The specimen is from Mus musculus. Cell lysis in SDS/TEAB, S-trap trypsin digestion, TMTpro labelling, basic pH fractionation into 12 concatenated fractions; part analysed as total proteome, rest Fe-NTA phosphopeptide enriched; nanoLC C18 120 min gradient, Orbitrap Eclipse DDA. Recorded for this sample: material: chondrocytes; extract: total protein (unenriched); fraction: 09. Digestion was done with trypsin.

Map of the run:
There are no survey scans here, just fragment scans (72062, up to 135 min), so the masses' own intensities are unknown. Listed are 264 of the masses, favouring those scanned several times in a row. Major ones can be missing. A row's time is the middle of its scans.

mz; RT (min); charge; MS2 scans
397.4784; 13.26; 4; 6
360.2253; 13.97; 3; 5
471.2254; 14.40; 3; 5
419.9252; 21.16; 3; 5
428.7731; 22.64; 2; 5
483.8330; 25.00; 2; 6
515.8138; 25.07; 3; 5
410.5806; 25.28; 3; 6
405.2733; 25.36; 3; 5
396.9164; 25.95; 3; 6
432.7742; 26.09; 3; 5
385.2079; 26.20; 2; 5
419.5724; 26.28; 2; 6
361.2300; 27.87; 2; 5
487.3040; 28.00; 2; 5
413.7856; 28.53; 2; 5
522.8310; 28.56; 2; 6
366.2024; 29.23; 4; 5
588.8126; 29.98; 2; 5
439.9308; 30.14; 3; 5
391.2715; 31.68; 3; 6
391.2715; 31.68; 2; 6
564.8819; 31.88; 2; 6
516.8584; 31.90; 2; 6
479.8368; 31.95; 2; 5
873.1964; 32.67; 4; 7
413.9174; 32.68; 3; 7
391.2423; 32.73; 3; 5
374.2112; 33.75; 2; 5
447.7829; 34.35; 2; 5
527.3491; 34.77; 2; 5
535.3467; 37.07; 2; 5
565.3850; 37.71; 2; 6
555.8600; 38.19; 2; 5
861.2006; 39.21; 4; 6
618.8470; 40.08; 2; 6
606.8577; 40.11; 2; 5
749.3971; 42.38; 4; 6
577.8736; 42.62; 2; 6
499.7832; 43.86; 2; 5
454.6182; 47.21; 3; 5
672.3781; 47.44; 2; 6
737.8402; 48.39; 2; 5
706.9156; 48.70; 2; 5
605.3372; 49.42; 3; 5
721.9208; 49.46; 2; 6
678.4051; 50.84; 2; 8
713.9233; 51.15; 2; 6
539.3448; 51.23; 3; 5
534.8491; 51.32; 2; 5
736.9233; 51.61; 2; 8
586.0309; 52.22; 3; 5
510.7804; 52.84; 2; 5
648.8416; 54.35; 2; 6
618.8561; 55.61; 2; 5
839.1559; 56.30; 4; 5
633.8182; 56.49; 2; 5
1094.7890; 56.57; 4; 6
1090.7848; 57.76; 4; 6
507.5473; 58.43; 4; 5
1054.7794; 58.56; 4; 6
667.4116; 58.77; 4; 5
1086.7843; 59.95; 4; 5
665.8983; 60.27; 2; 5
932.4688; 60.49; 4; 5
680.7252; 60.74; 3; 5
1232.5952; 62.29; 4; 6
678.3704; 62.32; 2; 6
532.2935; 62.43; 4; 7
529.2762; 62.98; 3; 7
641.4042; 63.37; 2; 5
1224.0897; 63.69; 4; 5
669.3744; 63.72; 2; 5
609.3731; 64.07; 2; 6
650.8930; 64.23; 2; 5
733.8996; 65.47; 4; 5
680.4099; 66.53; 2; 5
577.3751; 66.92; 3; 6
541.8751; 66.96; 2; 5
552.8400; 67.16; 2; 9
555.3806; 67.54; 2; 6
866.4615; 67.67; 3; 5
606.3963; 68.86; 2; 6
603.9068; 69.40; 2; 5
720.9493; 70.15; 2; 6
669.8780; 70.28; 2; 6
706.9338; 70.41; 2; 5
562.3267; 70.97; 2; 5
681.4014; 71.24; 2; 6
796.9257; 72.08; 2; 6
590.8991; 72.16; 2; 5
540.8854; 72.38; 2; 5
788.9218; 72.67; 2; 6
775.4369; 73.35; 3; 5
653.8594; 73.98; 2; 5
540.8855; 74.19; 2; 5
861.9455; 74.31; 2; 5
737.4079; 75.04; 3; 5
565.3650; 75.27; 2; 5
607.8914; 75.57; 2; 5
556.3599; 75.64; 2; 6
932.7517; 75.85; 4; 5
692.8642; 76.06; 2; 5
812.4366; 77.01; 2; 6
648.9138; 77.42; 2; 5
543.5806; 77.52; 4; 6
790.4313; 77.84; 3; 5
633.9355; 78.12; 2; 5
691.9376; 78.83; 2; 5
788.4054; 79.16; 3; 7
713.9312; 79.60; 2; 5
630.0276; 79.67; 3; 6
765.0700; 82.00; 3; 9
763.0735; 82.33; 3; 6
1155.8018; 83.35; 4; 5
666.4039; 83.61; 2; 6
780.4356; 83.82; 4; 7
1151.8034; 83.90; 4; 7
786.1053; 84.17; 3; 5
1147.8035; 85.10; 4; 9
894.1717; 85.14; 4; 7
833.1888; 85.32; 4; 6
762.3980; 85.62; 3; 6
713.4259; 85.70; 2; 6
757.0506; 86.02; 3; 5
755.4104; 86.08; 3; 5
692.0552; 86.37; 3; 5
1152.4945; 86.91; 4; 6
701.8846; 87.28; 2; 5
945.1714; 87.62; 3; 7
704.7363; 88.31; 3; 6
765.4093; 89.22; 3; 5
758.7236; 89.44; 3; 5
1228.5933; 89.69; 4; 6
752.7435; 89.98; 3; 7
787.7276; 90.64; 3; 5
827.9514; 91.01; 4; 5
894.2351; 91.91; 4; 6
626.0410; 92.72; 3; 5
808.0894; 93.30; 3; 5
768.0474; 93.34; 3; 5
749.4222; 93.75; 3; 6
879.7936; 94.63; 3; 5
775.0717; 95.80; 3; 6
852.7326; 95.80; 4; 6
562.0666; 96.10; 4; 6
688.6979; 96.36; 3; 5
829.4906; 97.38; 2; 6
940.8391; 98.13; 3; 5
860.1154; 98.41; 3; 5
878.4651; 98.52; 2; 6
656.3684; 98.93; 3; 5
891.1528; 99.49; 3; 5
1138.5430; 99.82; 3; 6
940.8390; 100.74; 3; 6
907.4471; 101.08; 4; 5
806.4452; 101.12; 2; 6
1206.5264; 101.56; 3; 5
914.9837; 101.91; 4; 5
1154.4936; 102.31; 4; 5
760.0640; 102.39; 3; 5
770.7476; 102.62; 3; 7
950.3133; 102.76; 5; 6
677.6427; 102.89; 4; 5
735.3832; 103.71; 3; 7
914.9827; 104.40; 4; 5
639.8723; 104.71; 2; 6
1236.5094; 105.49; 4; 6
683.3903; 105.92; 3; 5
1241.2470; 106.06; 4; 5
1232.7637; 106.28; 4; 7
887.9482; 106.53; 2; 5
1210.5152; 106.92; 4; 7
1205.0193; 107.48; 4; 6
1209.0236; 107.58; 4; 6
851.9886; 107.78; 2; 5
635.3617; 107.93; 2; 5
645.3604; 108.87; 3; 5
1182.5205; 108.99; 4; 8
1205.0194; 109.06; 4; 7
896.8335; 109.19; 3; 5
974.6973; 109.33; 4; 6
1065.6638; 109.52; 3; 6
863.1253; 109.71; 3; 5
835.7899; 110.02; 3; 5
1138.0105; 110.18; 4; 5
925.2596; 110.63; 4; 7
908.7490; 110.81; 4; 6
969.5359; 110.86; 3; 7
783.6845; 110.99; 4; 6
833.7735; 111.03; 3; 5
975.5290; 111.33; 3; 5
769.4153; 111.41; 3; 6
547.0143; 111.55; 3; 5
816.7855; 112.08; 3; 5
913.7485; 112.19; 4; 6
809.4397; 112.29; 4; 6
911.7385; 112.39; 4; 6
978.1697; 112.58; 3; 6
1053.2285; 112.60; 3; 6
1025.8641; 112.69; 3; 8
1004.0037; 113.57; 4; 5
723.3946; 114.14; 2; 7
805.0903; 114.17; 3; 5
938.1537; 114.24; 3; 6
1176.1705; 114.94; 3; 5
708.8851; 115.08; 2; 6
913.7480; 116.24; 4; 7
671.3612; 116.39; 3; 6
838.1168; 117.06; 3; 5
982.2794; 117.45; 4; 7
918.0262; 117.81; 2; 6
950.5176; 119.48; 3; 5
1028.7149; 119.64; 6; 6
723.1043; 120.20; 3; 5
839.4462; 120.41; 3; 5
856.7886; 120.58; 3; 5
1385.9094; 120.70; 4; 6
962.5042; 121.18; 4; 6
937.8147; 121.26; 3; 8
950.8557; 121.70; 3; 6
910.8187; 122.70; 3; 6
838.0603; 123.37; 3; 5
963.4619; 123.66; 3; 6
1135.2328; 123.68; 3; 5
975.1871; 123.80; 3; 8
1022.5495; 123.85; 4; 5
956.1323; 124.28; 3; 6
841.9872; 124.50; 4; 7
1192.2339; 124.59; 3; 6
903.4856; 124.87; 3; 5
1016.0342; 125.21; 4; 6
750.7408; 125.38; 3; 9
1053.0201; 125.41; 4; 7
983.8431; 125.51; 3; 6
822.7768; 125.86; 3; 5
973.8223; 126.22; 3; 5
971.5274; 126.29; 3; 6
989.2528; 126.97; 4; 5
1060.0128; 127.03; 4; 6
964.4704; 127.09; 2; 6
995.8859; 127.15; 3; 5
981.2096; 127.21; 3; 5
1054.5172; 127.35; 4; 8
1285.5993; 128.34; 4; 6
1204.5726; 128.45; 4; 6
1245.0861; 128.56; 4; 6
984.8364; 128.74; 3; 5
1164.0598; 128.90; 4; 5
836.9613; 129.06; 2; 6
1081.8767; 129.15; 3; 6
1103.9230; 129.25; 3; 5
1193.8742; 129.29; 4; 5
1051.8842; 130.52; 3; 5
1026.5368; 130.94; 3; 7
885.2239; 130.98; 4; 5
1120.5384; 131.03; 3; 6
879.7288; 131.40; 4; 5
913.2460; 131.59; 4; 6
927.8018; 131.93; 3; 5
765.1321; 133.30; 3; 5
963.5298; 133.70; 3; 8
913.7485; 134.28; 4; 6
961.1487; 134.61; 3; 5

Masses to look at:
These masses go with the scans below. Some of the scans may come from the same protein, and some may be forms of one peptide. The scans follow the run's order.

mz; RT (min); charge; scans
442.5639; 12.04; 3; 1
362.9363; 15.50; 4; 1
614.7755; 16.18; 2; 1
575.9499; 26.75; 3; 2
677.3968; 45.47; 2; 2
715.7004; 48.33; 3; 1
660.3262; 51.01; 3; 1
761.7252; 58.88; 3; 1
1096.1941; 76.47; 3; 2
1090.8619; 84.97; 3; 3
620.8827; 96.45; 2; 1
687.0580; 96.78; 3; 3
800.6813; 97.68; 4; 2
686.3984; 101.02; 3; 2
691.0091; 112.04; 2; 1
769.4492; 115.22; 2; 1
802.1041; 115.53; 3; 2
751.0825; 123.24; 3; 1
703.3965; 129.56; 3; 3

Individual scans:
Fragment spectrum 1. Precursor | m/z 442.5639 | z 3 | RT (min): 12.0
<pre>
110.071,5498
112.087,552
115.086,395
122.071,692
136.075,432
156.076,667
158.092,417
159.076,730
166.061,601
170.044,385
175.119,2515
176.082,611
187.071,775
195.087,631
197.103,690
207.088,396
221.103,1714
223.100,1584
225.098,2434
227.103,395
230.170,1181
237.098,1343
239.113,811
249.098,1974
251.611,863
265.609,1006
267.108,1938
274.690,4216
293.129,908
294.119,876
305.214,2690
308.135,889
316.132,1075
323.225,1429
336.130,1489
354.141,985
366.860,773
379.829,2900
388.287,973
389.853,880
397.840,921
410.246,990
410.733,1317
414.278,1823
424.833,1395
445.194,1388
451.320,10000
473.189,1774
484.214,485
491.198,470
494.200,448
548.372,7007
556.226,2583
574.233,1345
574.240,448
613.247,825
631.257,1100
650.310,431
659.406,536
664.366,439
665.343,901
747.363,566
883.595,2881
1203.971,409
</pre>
Leading candidate: EHSHTGEPK[TMTpro]
Confidence: 99%
Annotation: Imm-H 110.071, internal TG 159.076, internal GE 187.071, internal HS-CO 197.103, internal HS-H2O 207.088, internal HS 225.098, internal EP 227.103, b4-H2O++ 237.098, a2 239.113, b2-H2O 249.098, b2 267.108, y2++ 274.690, intact tag 305.214, b6-H2O++ 316.132, b3-H2O 336.130, b3 354.141, y1 451.320, b4-H2O 473.189, b4 491.198, y2 548.372, b5-H2O 574.240, b6-H2O 631.257, y3-H2O 659.406

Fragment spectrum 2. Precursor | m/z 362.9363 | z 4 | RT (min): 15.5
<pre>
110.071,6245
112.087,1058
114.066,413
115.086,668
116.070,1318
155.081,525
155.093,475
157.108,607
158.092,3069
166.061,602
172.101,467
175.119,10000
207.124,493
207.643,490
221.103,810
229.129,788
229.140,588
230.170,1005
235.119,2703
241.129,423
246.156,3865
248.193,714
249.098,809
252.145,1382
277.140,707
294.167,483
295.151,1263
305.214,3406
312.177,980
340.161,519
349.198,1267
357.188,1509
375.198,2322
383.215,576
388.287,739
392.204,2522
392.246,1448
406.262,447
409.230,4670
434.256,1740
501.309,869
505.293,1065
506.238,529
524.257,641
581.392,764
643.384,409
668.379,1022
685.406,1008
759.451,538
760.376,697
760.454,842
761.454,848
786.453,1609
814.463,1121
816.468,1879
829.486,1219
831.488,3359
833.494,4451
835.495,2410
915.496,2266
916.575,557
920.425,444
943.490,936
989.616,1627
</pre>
Leading candidate: [TMTpro]-SHREEMEAR
Confidence: 99%
Annotation: Imm-H 110.071, Imm-R-NH3 112.087, y1-H2O 157.108, y1-NH3 158.092, y1 175.119, y2-NH3 229.129, b3+++ 229.140, y2 246.156, intact tag 305.214, y3-H2O 357.188, y3 375.198, b1 392.246, a2 501.309, y4 506.238, b3-NH3 668.379, b3 685.406, a5 915.496, y7 920.425, b5 943.490

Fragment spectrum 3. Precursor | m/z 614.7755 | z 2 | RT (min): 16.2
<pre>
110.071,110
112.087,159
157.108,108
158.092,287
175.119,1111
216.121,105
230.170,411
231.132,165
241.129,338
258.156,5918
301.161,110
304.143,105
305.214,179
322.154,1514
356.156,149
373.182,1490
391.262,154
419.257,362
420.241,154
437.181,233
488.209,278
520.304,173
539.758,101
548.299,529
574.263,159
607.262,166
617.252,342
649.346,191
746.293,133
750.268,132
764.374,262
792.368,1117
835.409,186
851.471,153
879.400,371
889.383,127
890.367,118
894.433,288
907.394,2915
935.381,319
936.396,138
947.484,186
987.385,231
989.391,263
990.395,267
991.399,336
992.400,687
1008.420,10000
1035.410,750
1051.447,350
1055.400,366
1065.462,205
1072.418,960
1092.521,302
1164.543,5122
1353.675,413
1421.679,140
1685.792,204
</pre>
Leading candidate: [TMTpro]-NEEDDM[Oxidation]R
Confidence: 99%
Annotation: Imm-R-NH3 112.087, y1-H2O 157.108, y1-NH3 158.092, y1 175.119, y2-CH4SO 258.156, y2-H2O 304.143, intact tag 305.214, y2 322.154, y3-CH4SO 373.182, a1 391.262, b1 419.257, y3 437.181, y4-CH4SO 488.209, a2 520.304, b2 548.299, y5-CH4SO 617.252, a3 649.346, y6-CH4SO 746.293, a4 764.374, b4 792.368, a5 879.400, b5-H2O 889.383, b5-NH3 890.367, b5 907.394

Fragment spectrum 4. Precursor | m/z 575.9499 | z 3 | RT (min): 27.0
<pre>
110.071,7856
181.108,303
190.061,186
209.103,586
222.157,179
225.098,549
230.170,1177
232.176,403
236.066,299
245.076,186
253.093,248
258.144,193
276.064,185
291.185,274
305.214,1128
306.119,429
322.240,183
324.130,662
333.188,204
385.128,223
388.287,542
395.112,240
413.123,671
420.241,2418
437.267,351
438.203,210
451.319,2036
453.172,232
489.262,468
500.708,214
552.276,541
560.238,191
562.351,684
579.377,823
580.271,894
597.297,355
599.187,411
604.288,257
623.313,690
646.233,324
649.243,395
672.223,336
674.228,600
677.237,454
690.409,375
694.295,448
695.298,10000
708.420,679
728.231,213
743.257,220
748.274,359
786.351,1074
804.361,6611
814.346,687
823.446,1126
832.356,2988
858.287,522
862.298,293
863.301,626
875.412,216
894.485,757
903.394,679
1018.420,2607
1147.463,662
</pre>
Leading candidate: [TMTpro]-DC[Carbamidomethyl]DHADEQK[TMTpro]
Confidence: 99%
Annotation: Imm-H 110.071, internal HA-CO 181.108, internal HA 209.103, internal DH-CO 225.098, internal DE 245.076, internal DH 253.093, internal C[Carbamidomethyl]D 276.064, intact tag 305.214, internal DHA 324.130, internal C[Carbamidomethyl]DH 413.123, b1 420.241, y1 451.319, internal HADE 453.172, b6-H2O++ 500.708, a2 552.276, y2-NH3 562.351, y2 579.377, b2 580.271, y3-H2O 690.409, b3 695.298, y3 708.420, a4 804.361, b4-H2O 814.346, y4 823.446, b4 832.356, y5 894.485, b5 903.394, b6 1018.420, b7 1147.463

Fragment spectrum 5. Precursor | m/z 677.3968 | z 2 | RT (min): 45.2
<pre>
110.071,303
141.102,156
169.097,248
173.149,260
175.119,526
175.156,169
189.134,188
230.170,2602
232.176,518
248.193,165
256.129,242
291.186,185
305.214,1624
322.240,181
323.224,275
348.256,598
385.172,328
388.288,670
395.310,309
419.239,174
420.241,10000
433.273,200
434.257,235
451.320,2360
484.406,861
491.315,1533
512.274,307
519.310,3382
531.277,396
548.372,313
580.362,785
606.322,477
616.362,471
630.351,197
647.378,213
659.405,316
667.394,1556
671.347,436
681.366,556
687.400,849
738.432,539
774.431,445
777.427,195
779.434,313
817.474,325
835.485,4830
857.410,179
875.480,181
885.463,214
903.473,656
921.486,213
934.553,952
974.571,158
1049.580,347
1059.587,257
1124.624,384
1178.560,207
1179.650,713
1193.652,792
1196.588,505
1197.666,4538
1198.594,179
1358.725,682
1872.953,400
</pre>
Leading candidate: [TMTpro]-DVPASEK[TMTpro]
Confidence: 99%
Annotation: internal PA-CO 141.102, internal PA 169.097, internal PAS 256.129, intact tag 305.214, internal PASE 385.172, b1 420.241, y1 451.320, a2 491.315, b2 519.310, y2 580.362, b3 616.362, a4 659.405, y3 667.394, b4 687.400, y4 738.432, b5 774.431, y5-H2O 817.474, y5 835.485, a6 875.480, b6-H2O 885.463, b6 903.473, y6 934.553

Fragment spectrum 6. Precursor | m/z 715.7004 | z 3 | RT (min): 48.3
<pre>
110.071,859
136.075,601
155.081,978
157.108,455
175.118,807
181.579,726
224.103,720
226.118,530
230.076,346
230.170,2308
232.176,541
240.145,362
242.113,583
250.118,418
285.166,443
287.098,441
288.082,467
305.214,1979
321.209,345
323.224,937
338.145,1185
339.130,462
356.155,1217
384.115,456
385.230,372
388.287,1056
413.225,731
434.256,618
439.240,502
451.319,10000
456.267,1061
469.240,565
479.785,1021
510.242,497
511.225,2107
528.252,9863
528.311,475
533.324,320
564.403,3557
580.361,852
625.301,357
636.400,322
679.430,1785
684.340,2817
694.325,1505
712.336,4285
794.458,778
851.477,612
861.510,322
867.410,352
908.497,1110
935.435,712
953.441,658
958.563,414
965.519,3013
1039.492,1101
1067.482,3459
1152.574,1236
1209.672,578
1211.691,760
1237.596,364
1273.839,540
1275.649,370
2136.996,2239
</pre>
Leading candidate: RQQDPSPGSNLGGGDDLK[TMTpro]
Confidence: 99%
Annotation: internal PG 155.081, internal SPG-H2O 224.103, internal GGD 230.076, internal SPG 242.113, b2 285.166, internal GGGD 287.098, internal GDD 288.082, intact tag 305.214, internal PGSN 356.155, a3 385.230, b3 413.225, y1 451.319, internal PGSNL 469.240, b4-H2O 510.242, b4-NH3 511.225, b4 528.252, y2 564.403, b5 625.301, y3 679.430, a6 684.340, b6-H2O 694.325, b6 712.336, y4 794.458, y5 851.477, y6 908.497, b9-H2O 935.435, b9 953.441, y7 965.519, a10 1039.492, b10 1067.482, b12 1237.596

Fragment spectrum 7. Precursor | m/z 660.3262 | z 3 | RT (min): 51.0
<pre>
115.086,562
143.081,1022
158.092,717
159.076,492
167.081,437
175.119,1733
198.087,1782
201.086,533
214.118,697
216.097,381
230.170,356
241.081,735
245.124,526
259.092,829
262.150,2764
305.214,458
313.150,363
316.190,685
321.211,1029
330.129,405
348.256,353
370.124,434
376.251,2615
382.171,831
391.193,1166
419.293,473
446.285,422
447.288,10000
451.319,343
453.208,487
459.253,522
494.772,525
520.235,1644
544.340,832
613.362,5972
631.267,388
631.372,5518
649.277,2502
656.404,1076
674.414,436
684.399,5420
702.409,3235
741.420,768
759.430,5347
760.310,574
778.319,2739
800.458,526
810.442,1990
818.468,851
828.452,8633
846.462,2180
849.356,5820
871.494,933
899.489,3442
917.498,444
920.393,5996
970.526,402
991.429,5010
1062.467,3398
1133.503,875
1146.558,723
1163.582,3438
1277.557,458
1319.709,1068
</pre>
Leading candidate: [TMTpro]-AAPSAGSAAAAAEEEESR
Confidence: 99%
Annotation: internal AA-CO 115.086, internal AA 143.081, y1-NH3 158.092, internal SA 159.076, y1 175.119, internal SAG-H2O 198.087, internal AE 201.086, internal AAA 214.118, internal SAG 216.097, internal EE-H2O 241.081, y2-NH3 245.124, internal EE 259.092, y2 262.150, intact tag 305.214, internal PSAG 313.150, internal AEE 330.129, a1 348.256, b1 376.251, y3 391.193, a2 419.293, b2 447.288, y4 520.235, b3 544.340, b4-H2O 613.362, y5-H2O 631.267, b4 631.372, y5 649.277, a5 674.414, b5-H2O 684.399, b5 702.409, b6-H2O 741.420, b6 759.430, y6-H2O 760.310, y6 778.319, a7 818.468, b7-H2O 828.452, b7 846.462, y7 849.356, b8-H2O 899.489, b8 917.498, y8 920.393, b9-H2O 970.526, y9 991.429, y10 1062.467, y11 1133.503, y13 1277.557

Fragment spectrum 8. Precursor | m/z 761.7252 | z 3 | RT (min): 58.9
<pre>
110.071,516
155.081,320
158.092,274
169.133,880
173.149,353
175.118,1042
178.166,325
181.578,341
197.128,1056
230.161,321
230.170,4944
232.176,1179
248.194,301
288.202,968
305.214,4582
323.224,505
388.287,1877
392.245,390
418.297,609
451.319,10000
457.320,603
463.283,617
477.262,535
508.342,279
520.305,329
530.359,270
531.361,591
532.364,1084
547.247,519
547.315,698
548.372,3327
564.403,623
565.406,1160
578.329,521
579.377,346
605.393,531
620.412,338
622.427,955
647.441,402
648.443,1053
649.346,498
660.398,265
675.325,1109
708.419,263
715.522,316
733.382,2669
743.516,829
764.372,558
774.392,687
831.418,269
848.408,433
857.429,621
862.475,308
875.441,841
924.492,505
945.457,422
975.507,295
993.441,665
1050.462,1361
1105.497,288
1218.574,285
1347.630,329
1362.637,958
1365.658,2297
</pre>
Leading candidate: [TMTpro]-SAGEDNDGPVLTDEQK[TMTpro]
Confidence: 99%
Annotation: intact tag 305.214, b1 392.245, y1 451.319, b2 463.283, b3 520.305, y2 579.377, b4 649.346, y3 708.419, b5 764.372, y5 924.492, b7 993.441, b8 1050.462

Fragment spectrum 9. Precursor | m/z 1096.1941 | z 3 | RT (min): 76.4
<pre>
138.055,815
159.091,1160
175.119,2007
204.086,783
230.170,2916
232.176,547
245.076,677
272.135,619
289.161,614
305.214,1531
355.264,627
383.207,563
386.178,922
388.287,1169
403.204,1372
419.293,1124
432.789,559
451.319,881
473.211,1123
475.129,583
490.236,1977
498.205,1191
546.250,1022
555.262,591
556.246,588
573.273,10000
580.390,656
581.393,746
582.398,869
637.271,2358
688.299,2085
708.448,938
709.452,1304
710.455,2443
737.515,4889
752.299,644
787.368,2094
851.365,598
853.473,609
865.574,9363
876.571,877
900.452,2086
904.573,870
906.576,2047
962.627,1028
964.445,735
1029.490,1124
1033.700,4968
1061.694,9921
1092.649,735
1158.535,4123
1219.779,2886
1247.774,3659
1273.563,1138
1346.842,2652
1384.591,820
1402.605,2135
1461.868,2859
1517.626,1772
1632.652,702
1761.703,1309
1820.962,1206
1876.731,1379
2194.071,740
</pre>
Leading candidate: [TMTpro]-K[TMTpro]QPVWVDEDDEDEEIVDM[Oxidation]SNNR
Confidence: 99%
Annotation: Imm-W 159.091, y1 175.119, internal DE 245.076, y2-NH3 272.135, y2 289.161, intact tag 305.214, internal PVW 383.207, y3-NH3 386.178, y3 403.204, y4-NH3 473.211, internal DEDD 475.129, y4 490.236, y5-CH4SO 573.273, y5 637.271, y6-CH4SO 688.299, b1 737.515, y6 752.299, y7-CH4SO 787.368, y7 851.365, b9++ 853.473, b2 865.574, y8-CH4SO 900.452, b3 962.627, y8 964.445, y9-CH4SO 1029.490, a4 1033.700, b4 1061.694, y10-CH4SO 1158.535, a5 1219.779, b5 1247.774, y11-CH4SO 1273.563, b6 1346.842, y12-CH4SO 1402.605, b7 1461.868, y13-CH4SO 1517.626, y14-CH4SO 1632.652, y15-CH4SO 1761.703, b10 1820.962, y16-CH4SO 1876.731, b13 2194.071

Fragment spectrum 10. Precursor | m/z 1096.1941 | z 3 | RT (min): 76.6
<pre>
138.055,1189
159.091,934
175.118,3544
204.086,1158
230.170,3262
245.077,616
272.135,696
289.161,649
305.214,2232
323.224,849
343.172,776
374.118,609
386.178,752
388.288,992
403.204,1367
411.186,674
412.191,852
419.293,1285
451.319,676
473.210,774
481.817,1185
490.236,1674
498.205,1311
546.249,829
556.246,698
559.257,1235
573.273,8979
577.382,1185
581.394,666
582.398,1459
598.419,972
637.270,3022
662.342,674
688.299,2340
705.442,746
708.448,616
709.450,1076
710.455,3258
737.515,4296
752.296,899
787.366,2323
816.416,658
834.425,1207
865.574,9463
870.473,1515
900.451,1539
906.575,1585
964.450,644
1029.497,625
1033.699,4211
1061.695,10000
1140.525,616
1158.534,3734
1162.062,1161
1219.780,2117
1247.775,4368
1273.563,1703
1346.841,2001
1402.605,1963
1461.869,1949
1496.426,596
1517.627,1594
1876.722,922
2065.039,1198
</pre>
The same precursor as scan 9 and at about the same time. Shared peaks include scan 9's b7, y1, y2, y3, y4, y5, y6 and y8.
Leading candidate: [TMTpro]-K[TMTpro]QPVWVDEDDEDEEIVDM[Oxidation]SNNR
Confidence: 99%
Annotation: Imm-W 159.091, y1 175.118, internal DE 245.077, y2-NH3 272.135, y2 289.161, intact tag 305.214, internal EDE 374.118, y3-NH3 386.178, y3 403.204, y4-NH3 473.210, b3++ 481.817, y4 490.236, y5-CH4SO 573.273, y5 637.270, y6-CH4SO 688.299, b1 737.515, y6 752.296, y7-CH4SO 787.366, b2 865.574, y8-CH4SO 900.451, y8 964.450, y9-CH4SO 1029.497, a4 1033.699, b4 1061.695, y10-CH4SO 1158.534, b14++ 1162.062, a5 1219.780, b5 1247.775, y11-CH4SO 1273.563, b6 1346.841, y12-CH4SO 1402.605, b7 1461.869, y13-CH4SO 1517.627, y16-CH4SO 1876.722, b12 2065.039

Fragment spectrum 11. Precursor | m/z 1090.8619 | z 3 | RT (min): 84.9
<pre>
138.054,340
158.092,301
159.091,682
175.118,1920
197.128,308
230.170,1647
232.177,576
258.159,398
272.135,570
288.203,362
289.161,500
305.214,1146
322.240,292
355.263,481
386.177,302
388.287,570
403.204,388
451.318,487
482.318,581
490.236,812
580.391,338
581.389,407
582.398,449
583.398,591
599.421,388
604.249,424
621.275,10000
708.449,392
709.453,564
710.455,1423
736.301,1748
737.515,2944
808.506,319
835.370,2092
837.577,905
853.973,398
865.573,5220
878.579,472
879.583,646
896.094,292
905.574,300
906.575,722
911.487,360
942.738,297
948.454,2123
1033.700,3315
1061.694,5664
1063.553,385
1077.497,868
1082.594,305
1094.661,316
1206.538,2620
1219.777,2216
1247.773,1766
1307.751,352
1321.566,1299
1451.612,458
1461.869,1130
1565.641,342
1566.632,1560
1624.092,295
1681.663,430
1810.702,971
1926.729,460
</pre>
Against scan 9, the neutral mass is about 16.00 Da lighter. Recurring here: scan 9's b2, b4, b5, b7, y1, y2, y3 and y4. Shifted by that mass: scan 9's y5 to 621.275, y6 to 736.301, y7 to 835.370, y8 to 948.454.
Leading candidate: [TMTpro]-K[TMTpro]QPVWVDEDDEDEEIVDMSNNR
Confidence: 99%
Annotation: y1-NH3 158.092, Imm-W 159.091, y1 175.118, internal PV 197.128, y2-NH3 272.135, y2 289.161, intact tag 305.214, y3-NH3 386.177, y3 403.204, y4 490.236, y5-NH3 604.249, y5 621.275, y6 736.301, b1 737.515, y7 835.370, a2 837.577, b2 865.573, y8 948.454, a4 1033.700, b4 1061.694, y9 1077.497, y10 1206.538, a5 1219.777, b5 1247.773, y11 1321.566, b7 1461.869, y13 1565.641

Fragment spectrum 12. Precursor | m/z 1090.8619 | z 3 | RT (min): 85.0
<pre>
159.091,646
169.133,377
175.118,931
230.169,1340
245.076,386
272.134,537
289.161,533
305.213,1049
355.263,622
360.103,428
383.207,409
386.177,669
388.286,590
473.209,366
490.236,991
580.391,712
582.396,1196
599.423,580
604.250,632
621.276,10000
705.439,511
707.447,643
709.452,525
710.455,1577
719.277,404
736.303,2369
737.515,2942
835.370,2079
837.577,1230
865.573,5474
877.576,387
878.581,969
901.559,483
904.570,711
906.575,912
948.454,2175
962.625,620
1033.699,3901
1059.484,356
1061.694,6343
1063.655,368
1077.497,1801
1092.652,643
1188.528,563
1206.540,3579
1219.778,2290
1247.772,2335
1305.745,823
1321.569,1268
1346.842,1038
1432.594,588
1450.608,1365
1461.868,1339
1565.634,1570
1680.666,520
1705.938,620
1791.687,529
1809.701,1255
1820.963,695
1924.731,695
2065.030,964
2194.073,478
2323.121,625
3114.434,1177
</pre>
Same precursor as scan 11 and at about the same time. Shared peaks include scan 11's y5, y6, y7, y8, y9, y10, y11 and y13.
Leading candidate: [TMTpro]-K[TMTpro]QPVWVDEDDEDEEIVDMSNNR
Confidence: 99%
Annotation: Imm-W 159.091, y1 175.118, internal DE 245.076, y2-NH3 272.134, y2 289.161, intact tag 305.213, internal DED 360.103, internal PVW 383.207, y3-NH3 386.177, y4-NH3 473.209, y4 490.236, y5-NH3 604.250, y5 621.276, y6-NH3 719.277, y6 736.303, b1 737.515, y7 835.370, a2 837.577, b2 865.573, y8 948.454, b3 962.625, a4 1033.699, y9-H2O 1059.484, b4 1061.694, y9 1077.497, y10-H2O 1188.528, y10 1206.540, a5 1219.778, b5 1247.772, y11 1321.569, b6 1346.842, y12-H2O 1432.594, y12 1450.608, b7 1461.868, y13 1565.634, y14 1680.666, b9 1705.938, y15-H2O 1791.687, y15 1809.701, b10 1820.963, y16 1924.731, b12 2065.030, b13 2194.073, b14 2323.121

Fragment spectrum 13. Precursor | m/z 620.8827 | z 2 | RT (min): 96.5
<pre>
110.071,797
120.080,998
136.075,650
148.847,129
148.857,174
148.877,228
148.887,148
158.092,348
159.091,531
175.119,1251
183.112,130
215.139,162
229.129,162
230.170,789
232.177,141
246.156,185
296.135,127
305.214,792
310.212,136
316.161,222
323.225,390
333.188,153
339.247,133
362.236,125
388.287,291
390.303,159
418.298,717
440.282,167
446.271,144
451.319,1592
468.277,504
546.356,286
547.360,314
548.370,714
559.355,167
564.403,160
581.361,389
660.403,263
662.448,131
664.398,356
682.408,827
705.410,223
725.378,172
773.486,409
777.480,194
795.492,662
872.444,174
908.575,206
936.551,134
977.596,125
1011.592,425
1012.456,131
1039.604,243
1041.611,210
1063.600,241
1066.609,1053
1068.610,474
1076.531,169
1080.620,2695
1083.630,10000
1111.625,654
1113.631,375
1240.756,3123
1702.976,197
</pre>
Leading candidate: [TMTpro]-YLTLLSAR
Confidence: 99%
Annotation: Imm-Y 136.075, y1-NH3 158.092, y1 175.119, y2-NH3 229.129, y2 246.156, intact tag 305.214, y3-NH3 316.161, y3 333.188, a1 440.282, y4 446.271, b1 468.277, y5 559.355, b2 581.361, y6 660.403, b3-H2O 664.398, b3 682.408, y7 773.486, b4-H2O 777.480, b4 795.492, b5 908.575, b6-H2O 977.596, p 1240.756

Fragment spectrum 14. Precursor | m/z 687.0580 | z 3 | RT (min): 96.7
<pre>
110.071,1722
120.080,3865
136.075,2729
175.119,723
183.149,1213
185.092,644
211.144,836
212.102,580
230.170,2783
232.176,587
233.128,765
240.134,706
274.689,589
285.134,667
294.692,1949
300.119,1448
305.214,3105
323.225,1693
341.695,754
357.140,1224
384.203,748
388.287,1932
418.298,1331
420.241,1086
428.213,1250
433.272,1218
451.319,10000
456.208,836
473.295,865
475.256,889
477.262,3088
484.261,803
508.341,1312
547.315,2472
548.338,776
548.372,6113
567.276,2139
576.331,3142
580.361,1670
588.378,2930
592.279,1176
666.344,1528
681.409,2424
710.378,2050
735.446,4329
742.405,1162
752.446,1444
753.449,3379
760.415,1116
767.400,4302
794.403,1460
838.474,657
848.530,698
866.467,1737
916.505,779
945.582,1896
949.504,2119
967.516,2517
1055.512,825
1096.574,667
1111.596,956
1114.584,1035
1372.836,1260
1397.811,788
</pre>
Leading candidate: [TMTpro]-QNYGVTFPIFHK[TMTpro]
Confidence: 99%
Annotation: Imm-H 110.071, Imm-F 120.080, Imm-Y 136.075, internal PI-CO 183.149, internal PI 211.144, internal FH 285.134, y2++ 294.692, intact tag 305.214, b1 433.272, y1 451.319, y5++ 473.295, b2 547.315, y2 588.378, b3 710.378, y3 735.446, b4 767.400, a5 838.474, y4 848.530, b5 866.467, y5 945.582, b6-H2O 949.504, b6 967.516, b7-H2O 1096.574, b7 1114.584

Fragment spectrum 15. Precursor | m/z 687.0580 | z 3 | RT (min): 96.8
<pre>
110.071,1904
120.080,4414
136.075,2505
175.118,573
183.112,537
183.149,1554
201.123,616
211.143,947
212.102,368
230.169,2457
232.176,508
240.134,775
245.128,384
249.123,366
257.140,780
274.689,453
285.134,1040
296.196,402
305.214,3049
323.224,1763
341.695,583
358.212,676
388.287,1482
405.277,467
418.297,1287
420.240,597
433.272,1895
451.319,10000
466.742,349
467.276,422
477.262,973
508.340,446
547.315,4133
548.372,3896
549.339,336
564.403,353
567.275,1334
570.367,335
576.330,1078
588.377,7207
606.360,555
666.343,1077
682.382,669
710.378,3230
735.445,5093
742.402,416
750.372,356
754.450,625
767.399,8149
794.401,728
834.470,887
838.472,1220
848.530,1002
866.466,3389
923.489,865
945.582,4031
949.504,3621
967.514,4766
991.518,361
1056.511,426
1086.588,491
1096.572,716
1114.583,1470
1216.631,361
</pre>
The same precursor as scan 14 and at about the same time. Shared peaks include that scan's b5, b6, b7, y1, y2, y3, y4 and y5.
Leading candidate: [TMTpro]-QNYGVTFPIFHK[TMTpro]
Confidence: 99%
Annotation: Imm-H 110.071, Imm-F 120.080, Imm-Y 136.075, internal VT-H2O 183.112, internal PI-CO 183.149, internal VT 201.123, internal PI 211.143, internal FP 245.128, internal TF 249.123, internal FH-CO 257.140, internal FH 285.134, intact tag 305.214, internal FPI 358.212, a1 405.277, b1 433.272, y1 451.319, b2 547.315, y2-H2O 570.367, y2 588.377, a3 682.382, b3 710.378, y3 735.445, b4-NH3 750.372, b4 767.399, a5 838.472, y4 848.530, b5 866.466, y5 945.582, b6-H2O 949.504, b6 967.514, a7 1086.588, b7-H2O 1096.572, b7 1114.583

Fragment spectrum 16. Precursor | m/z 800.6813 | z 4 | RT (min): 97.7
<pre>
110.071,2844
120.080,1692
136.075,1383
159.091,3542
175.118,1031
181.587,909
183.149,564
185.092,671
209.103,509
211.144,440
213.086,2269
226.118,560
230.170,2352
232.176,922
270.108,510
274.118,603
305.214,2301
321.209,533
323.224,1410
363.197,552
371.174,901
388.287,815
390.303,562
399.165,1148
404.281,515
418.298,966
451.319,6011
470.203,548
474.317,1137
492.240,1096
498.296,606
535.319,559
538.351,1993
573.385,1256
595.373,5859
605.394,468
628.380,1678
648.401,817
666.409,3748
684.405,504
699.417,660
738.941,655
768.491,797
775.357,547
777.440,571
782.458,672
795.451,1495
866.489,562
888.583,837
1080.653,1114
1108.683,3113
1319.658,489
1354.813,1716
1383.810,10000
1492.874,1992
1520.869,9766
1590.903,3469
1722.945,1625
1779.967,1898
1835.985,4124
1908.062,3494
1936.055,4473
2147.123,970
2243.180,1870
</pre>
Leading candidate: [TMTpro]-LK[TMTpro]EEFQHAMGGVPDWAEAGSK[TMTpro]
Confidence: 99%
Annotation: Imm-H 110.071, Imm-F 120.080, Imm-W 159.091, internal PD-CO 185.092, internal HA 209.103, internal PD 213.086, intact tag 305.214, a1 390.303, internal PDW 399.165, b1 418.298, y1 451.319, internal PDWA 470.203, y2 538.351, y3 595.373, b5++ 628.380, y4-H2O 648.401, y4 666.409, y5-H2O 777.440, y5 795.451, y6 866.489, b4 1108.683, b6 1383.810, a7 1492.874, b7 1520.869, b9 1722.945, b10 1779.967, b12 1936.055
Looks chimeric with: [TMTpro]-K[TMTpro]DLDIFGLNPADESTR/3 at m/z 800.44, with y1 175.118, y3 363.197, y4 492.240, y7 775.357, b4 1080.653, y12 1319.658, b12 1908.062

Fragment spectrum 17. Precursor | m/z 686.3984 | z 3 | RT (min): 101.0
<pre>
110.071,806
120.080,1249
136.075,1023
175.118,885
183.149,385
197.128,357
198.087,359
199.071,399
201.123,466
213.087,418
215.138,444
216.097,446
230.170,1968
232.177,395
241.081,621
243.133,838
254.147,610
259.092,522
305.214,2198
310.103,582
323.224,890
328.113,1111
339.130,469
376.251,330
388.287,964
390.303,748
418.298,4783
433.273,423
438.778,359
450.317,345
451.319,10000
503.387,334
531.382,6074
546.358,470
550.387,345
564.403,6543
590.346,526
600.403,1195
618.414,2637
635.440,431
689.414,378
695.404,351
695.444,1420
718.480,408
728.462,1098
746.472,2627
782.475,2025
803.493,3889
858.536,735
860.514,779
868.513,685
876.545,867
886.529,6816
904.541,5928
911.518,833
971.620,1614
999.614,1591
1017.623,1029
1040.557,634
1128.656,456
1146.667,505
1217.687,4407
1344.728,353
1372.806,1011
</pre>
Leading candidate: [TMTpro]-LISQGTIEESMLK[TMTpro]
Confidence: 99%
Annotation: internal TI-H2O 197.128, internal SQ-H2O 198.087, internal IS 201.123, internal TI 215.138, internal SQ 216.097, internal EE-H2O 241.081, internal IE 243.133, internal EE 259.092, intact tag 305.214, a1 390.303, b1 418.298, y1 451.319, a2 503.387, b2 531.382, y2 564.403, b3-H2O 600.403, b3 618.414, y3 695.444, a4 718.480, b4-H2O 728.462, b4 746.472, y4 782.475, b5 803.493, a6 876.545, b6-H2O 886.529, b6 904.541, y5 911.518, b7-H2O 999.614, b7 1017.623, y6 1040.557, b8-H2O 1128.656, b8 1146.667, b10-H2O 1344.728

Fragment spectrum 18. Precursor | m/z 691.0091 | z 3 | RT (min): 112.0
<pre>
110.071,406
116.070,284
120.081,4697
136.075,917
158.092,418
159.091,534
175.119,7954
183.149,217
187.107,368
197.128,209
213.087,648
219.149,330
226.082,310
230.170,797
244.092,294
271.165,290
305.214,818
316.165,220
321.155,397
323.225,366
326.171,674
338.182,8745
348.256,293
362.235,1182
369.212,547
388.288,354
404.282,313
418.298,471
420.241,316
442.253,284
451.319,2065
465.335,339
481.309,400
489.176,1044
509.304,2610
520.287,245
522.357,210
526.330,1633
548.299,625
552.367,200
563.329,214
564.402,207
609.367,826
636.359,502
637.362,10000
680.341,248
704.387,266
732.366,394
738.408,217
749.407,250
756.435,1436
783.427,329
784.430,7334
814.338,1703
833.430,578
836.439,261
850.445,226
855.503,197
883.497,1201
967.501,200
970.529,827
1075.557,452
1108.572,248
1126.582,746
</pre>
Leading candidate: [TMTpro]-GFQFVSSSLPDIC[Trioxidation]YR
Confidence: 90%
Annotation: Imm-F 120.081, Imm-Y 136.075, y1-NH3 158.092, y1 175.119, internal VS 187.107, internal PD 213.087, intact tag 305.214, y2-NH3 321.155, internal LPD 326.171, y2 338.182, b1 362.235, a2 481.309, y3 489.176, b2 509.304, a3 609.367, b3 637.362, a4 756.435, b4 784.430, y6 814.338, a5 855.503, b5 883.497, b6 970.529, b8-H2O 1126.582

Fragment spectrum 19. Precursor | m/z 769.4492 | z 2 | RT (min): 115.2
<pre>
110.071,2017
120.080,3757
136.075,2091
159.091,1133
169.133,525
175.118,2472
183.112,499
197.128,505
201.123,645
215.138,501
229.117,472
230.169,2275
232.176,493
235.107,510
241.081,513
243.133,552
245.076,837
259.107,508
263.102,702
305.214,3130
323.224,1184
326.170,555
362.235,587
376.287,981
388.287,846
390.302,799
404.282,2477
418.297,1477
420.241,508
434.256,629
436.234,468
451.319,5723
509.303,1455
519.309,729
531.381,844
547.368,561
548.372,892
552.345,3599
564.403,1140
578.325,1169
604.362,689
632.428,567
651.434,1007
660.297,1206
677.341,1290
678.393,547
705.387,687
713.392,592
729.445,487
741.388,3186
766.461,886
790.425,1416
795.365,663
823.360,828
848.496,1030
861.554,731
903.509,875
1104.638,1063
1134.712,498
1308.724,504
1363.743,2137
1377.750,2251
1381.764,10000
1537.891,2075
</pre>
Leading candidate: [TMTpro]-ENELIISFLR
Confidence: 90%
Annotation: Imm-F 120.080, y1 175.118, intact tag 305.214, b1 434.256, b3 677.341, b4 790.425, y7 861.554, b5 903.509, y9 1104.638, p 1537.891

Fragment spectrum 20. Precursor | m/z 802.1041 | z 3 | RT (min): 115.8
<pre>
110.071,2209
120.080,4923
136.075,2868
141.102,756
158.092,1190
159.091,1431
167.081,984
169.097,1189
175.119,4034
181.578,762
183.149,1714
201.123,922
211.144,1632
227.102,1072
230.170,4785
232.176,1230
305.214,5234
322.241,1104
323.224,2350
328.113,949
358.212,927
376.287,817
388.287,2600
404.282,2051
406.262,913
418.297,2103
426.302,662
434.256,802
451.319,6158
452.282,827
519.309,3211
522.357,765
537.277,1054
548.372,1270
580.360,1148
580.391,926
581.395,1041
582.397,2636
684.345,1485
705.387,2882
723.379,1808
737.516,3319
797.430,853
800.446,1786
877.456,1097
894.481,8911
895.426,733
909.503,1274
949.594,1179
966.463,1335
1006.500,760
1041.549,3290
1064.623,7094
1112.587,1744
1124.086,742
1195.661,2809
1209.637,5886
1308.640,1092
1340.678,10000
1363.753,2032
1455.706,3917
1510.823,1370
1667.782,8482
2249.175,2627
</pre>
Leading candidate: [TMTpro]-K[TMTpro]PDDMPAFPLFSAFGR
Confidence: 99%
Annotation: Imm-F 120.080, internal PA-CO 141.102, y1-NH3 158.092, internal PA 169.097, y1 175.119, internal PL-CO 183.149, internal PL 211.144, intact tag 305.214, internal PDD 328.113, internal FPL 358.212, y5 537.277, y6 684.345, b1 737.516, y7 797.430, y8-NH3 877.456, y8 894.481, b3 949.594, y9 1041.549, b4 1064.623, y10 1112.587, b5 1195.661, y11 1209.637, y12 1340.678, b7 1363.753, y13 1455.706, b8 1510.823, y15 1667.782

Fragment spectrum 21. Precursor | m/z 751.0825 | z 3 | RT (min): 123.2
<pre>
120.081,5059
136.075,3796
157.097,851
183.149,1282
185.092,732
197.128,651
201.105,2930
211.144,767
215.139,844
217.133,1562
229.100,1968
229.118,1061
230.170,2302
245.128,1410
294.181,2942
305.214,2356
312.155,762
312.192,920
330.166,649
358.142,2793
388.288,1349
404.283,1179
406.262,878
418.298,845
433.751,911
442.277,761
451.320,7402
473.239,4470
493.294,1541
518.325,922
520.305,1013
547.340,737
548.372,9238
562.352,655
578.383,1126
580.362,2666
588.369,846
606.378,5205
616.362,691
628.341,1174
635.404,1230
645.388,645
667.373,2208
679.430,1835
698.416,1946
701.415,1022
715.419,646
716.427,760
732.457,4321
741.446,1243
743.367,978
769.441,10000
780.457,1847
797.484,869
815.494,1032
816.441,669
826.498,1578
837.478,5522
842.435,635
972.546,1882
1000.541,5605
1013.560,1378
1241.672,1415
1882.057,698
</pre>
Leading candidate: [TMTpro]-TSIYPFLDFMPSPK[TMTpro]
Confidence: 99%
Annotation: Imm-F 120.081, Imm-Y 136.075, internal PS-CO 157.097, internal PS 185.092, internal MP-CO 201.105, internal PF-CO 217.133, internal MP 229.100, internal LD 229.118, internal PF 245.128, intact tag 305.214, b1 406.262, y1 451.320, internal PFLD 473.239, b2 493.294, y2 548.372, a3 578.383, b3-H2O 588.369, b3 606.378, y3 635.404, y4 732.457, a4 741.446, b4 769.441, b6 1013.560, b8 1241.672

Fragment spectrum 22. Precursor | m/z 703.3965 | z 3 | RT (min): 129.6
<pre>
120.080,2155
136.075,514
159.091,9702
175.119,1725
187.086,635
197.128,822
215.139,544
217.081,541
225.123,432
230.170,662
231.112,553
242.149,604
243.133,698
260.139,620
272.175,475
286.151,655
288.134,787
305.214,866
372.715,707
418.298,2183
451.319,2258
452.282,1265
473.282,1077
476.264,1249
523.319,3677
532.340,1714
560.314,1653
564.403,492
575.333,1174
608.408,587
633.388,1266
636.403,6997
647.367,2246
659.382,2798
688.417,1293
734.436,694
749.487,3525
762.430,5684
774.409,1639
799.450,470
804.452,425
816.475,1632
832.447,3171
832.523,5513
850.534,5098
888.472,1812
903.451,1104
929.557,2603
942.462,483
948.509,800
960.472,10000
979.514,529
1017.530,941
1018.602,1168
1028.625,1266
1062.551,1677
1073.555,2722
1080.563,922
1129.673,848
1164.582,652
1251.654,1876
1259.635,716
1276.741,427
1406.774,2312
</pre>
Leading candidate: [TMTpro]-LNDGQFTVIQLVGMLR
Confidence: 90%
Annotation: Imm-F 120.080, y1 175.119, intact tag 305.214, b1 418.298, y4 476.264, b2 532.340, y5 575.333, b3 647.367, y6 688.417, y7-NH3 799.450, a5 804.452, y7 816.475, b5 832.447, y8 929.557, b6 979.514, y9 1028.625, b7-H2O 1062.551, b7 1080.563, y10 1129.673, y11 1276.741

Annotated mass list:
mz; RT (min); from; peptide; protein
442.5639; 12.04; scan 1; EHSHTGEPK[TMTpro]; Tbc1d1
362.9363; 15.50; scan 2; [TMTpro]-SHREEMEAR; Cbfb
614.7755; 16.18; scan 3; [TMTpro]-NEEDDM[Oxidation]R; Nucb1
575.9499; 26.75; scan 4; [TMTpro]-DC[Carbamidomethyl]DHADEQK[TMTpro]; Cnbp
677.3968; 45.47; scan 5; [TMTpro]-DVPASEK[TMTpro]; Nucb1
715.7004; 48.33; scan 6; RQQDPSPGSNLGGGDDLK[TMTpro]; Cbfb
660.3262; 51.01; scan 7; [TMTpro]-AAPSAGSAAAAAEEEESR; Utp18
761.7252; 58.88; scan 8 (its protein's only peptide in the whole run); [TMTpro]-SAGEDNDGPVLTDEQK[TMTpro]; Arl6ip4 (rests on one peptide)
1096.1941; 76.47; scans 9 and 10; [TMTpro]-K[TMTpro]QPVWVDEDDEDEEIVDM[Oxidation]SNNR; Utp18
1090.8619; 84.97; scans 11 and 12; [TMTpro]-K[TMTpro]QPVWVDEDDEDEEIVDMSNNR; Utp18
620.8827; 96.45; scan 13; [TMTpro]-YLTLLSAR; Slc44a2
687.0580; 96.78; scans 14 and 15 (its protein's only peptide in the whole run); [TMTpro]-QNYGVTFPIFHK[TMTpro]; Gpx8 (rests on one peptide)
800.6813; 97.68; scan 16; [TMTpro]-LK[TMTpro]EEFQHAMGGVPDWAEAGSK[TMTpro]; Utp18
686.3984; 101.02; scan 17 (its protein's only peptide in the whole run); [TMTpro]-LISQGTIEESMLK[TMTpro]; Smarcad1 (rests on one peptide)
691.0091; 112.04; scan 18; [TMTpro]-GFQFVSSSLPDIC[Trioxidation]YR; Cnbp
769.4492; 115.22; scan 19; [TMTpro]-ENELIISFLR; Tbc1d1
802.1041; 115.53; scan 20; [TMTpro]-K[TMTpro]PDDMPAFPLFSAFGR; Slc44a2
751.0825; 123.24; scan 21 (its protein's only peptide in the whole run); [TMTpro]-TSIYPFLDFMPSPK[TMTpro]; Btd (rests on one peptide)
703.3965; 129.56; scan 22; [TMTpro]-LNDGQFTVIQLVGMLR; Ephb3 (or a close relative)

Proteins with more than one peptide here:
- Scans 1 and 19: 2 peptides of TBC1 domain family member 1 (Tbc1d1, Q60949). These scans cover residues 438-447 and 456-464 of its 1255 residues.
- Scans 2 and 6: 2 peptides of Core-binding factor subunit beta (Cbfb, Q08024). These scans cover residues 159-185 of its 187 residues.
- Scans 3 and 5: 2 peptides of Nucleobindin-1 (Nucb1, Q02819). These scans cover residues 280-286 and 436-442 of its 459 residues.
- Scans 4 and 18: 2 peptides of CCHC-type zinc finger nucleic acid binding protein (Cnbp, P53996). These scans cover residues 42-56 and 111-119 of its 178 residues.
- Scans 7, 9, 10, 11, 12 and 16: 3 peptides of U3 small nucleolar RNA-associated protein 18 homolog (Utp18, Q5SSI6). These scans cover residues 48-65, 133-154 and 177-197 of its 552 residues.
- Scans 13 and 20: 2 peptides of Choline transporter-like protein 2 (Slc44a2, Q8BY89). These scans cover residues 120-127 and 481-496 of its 706 residues.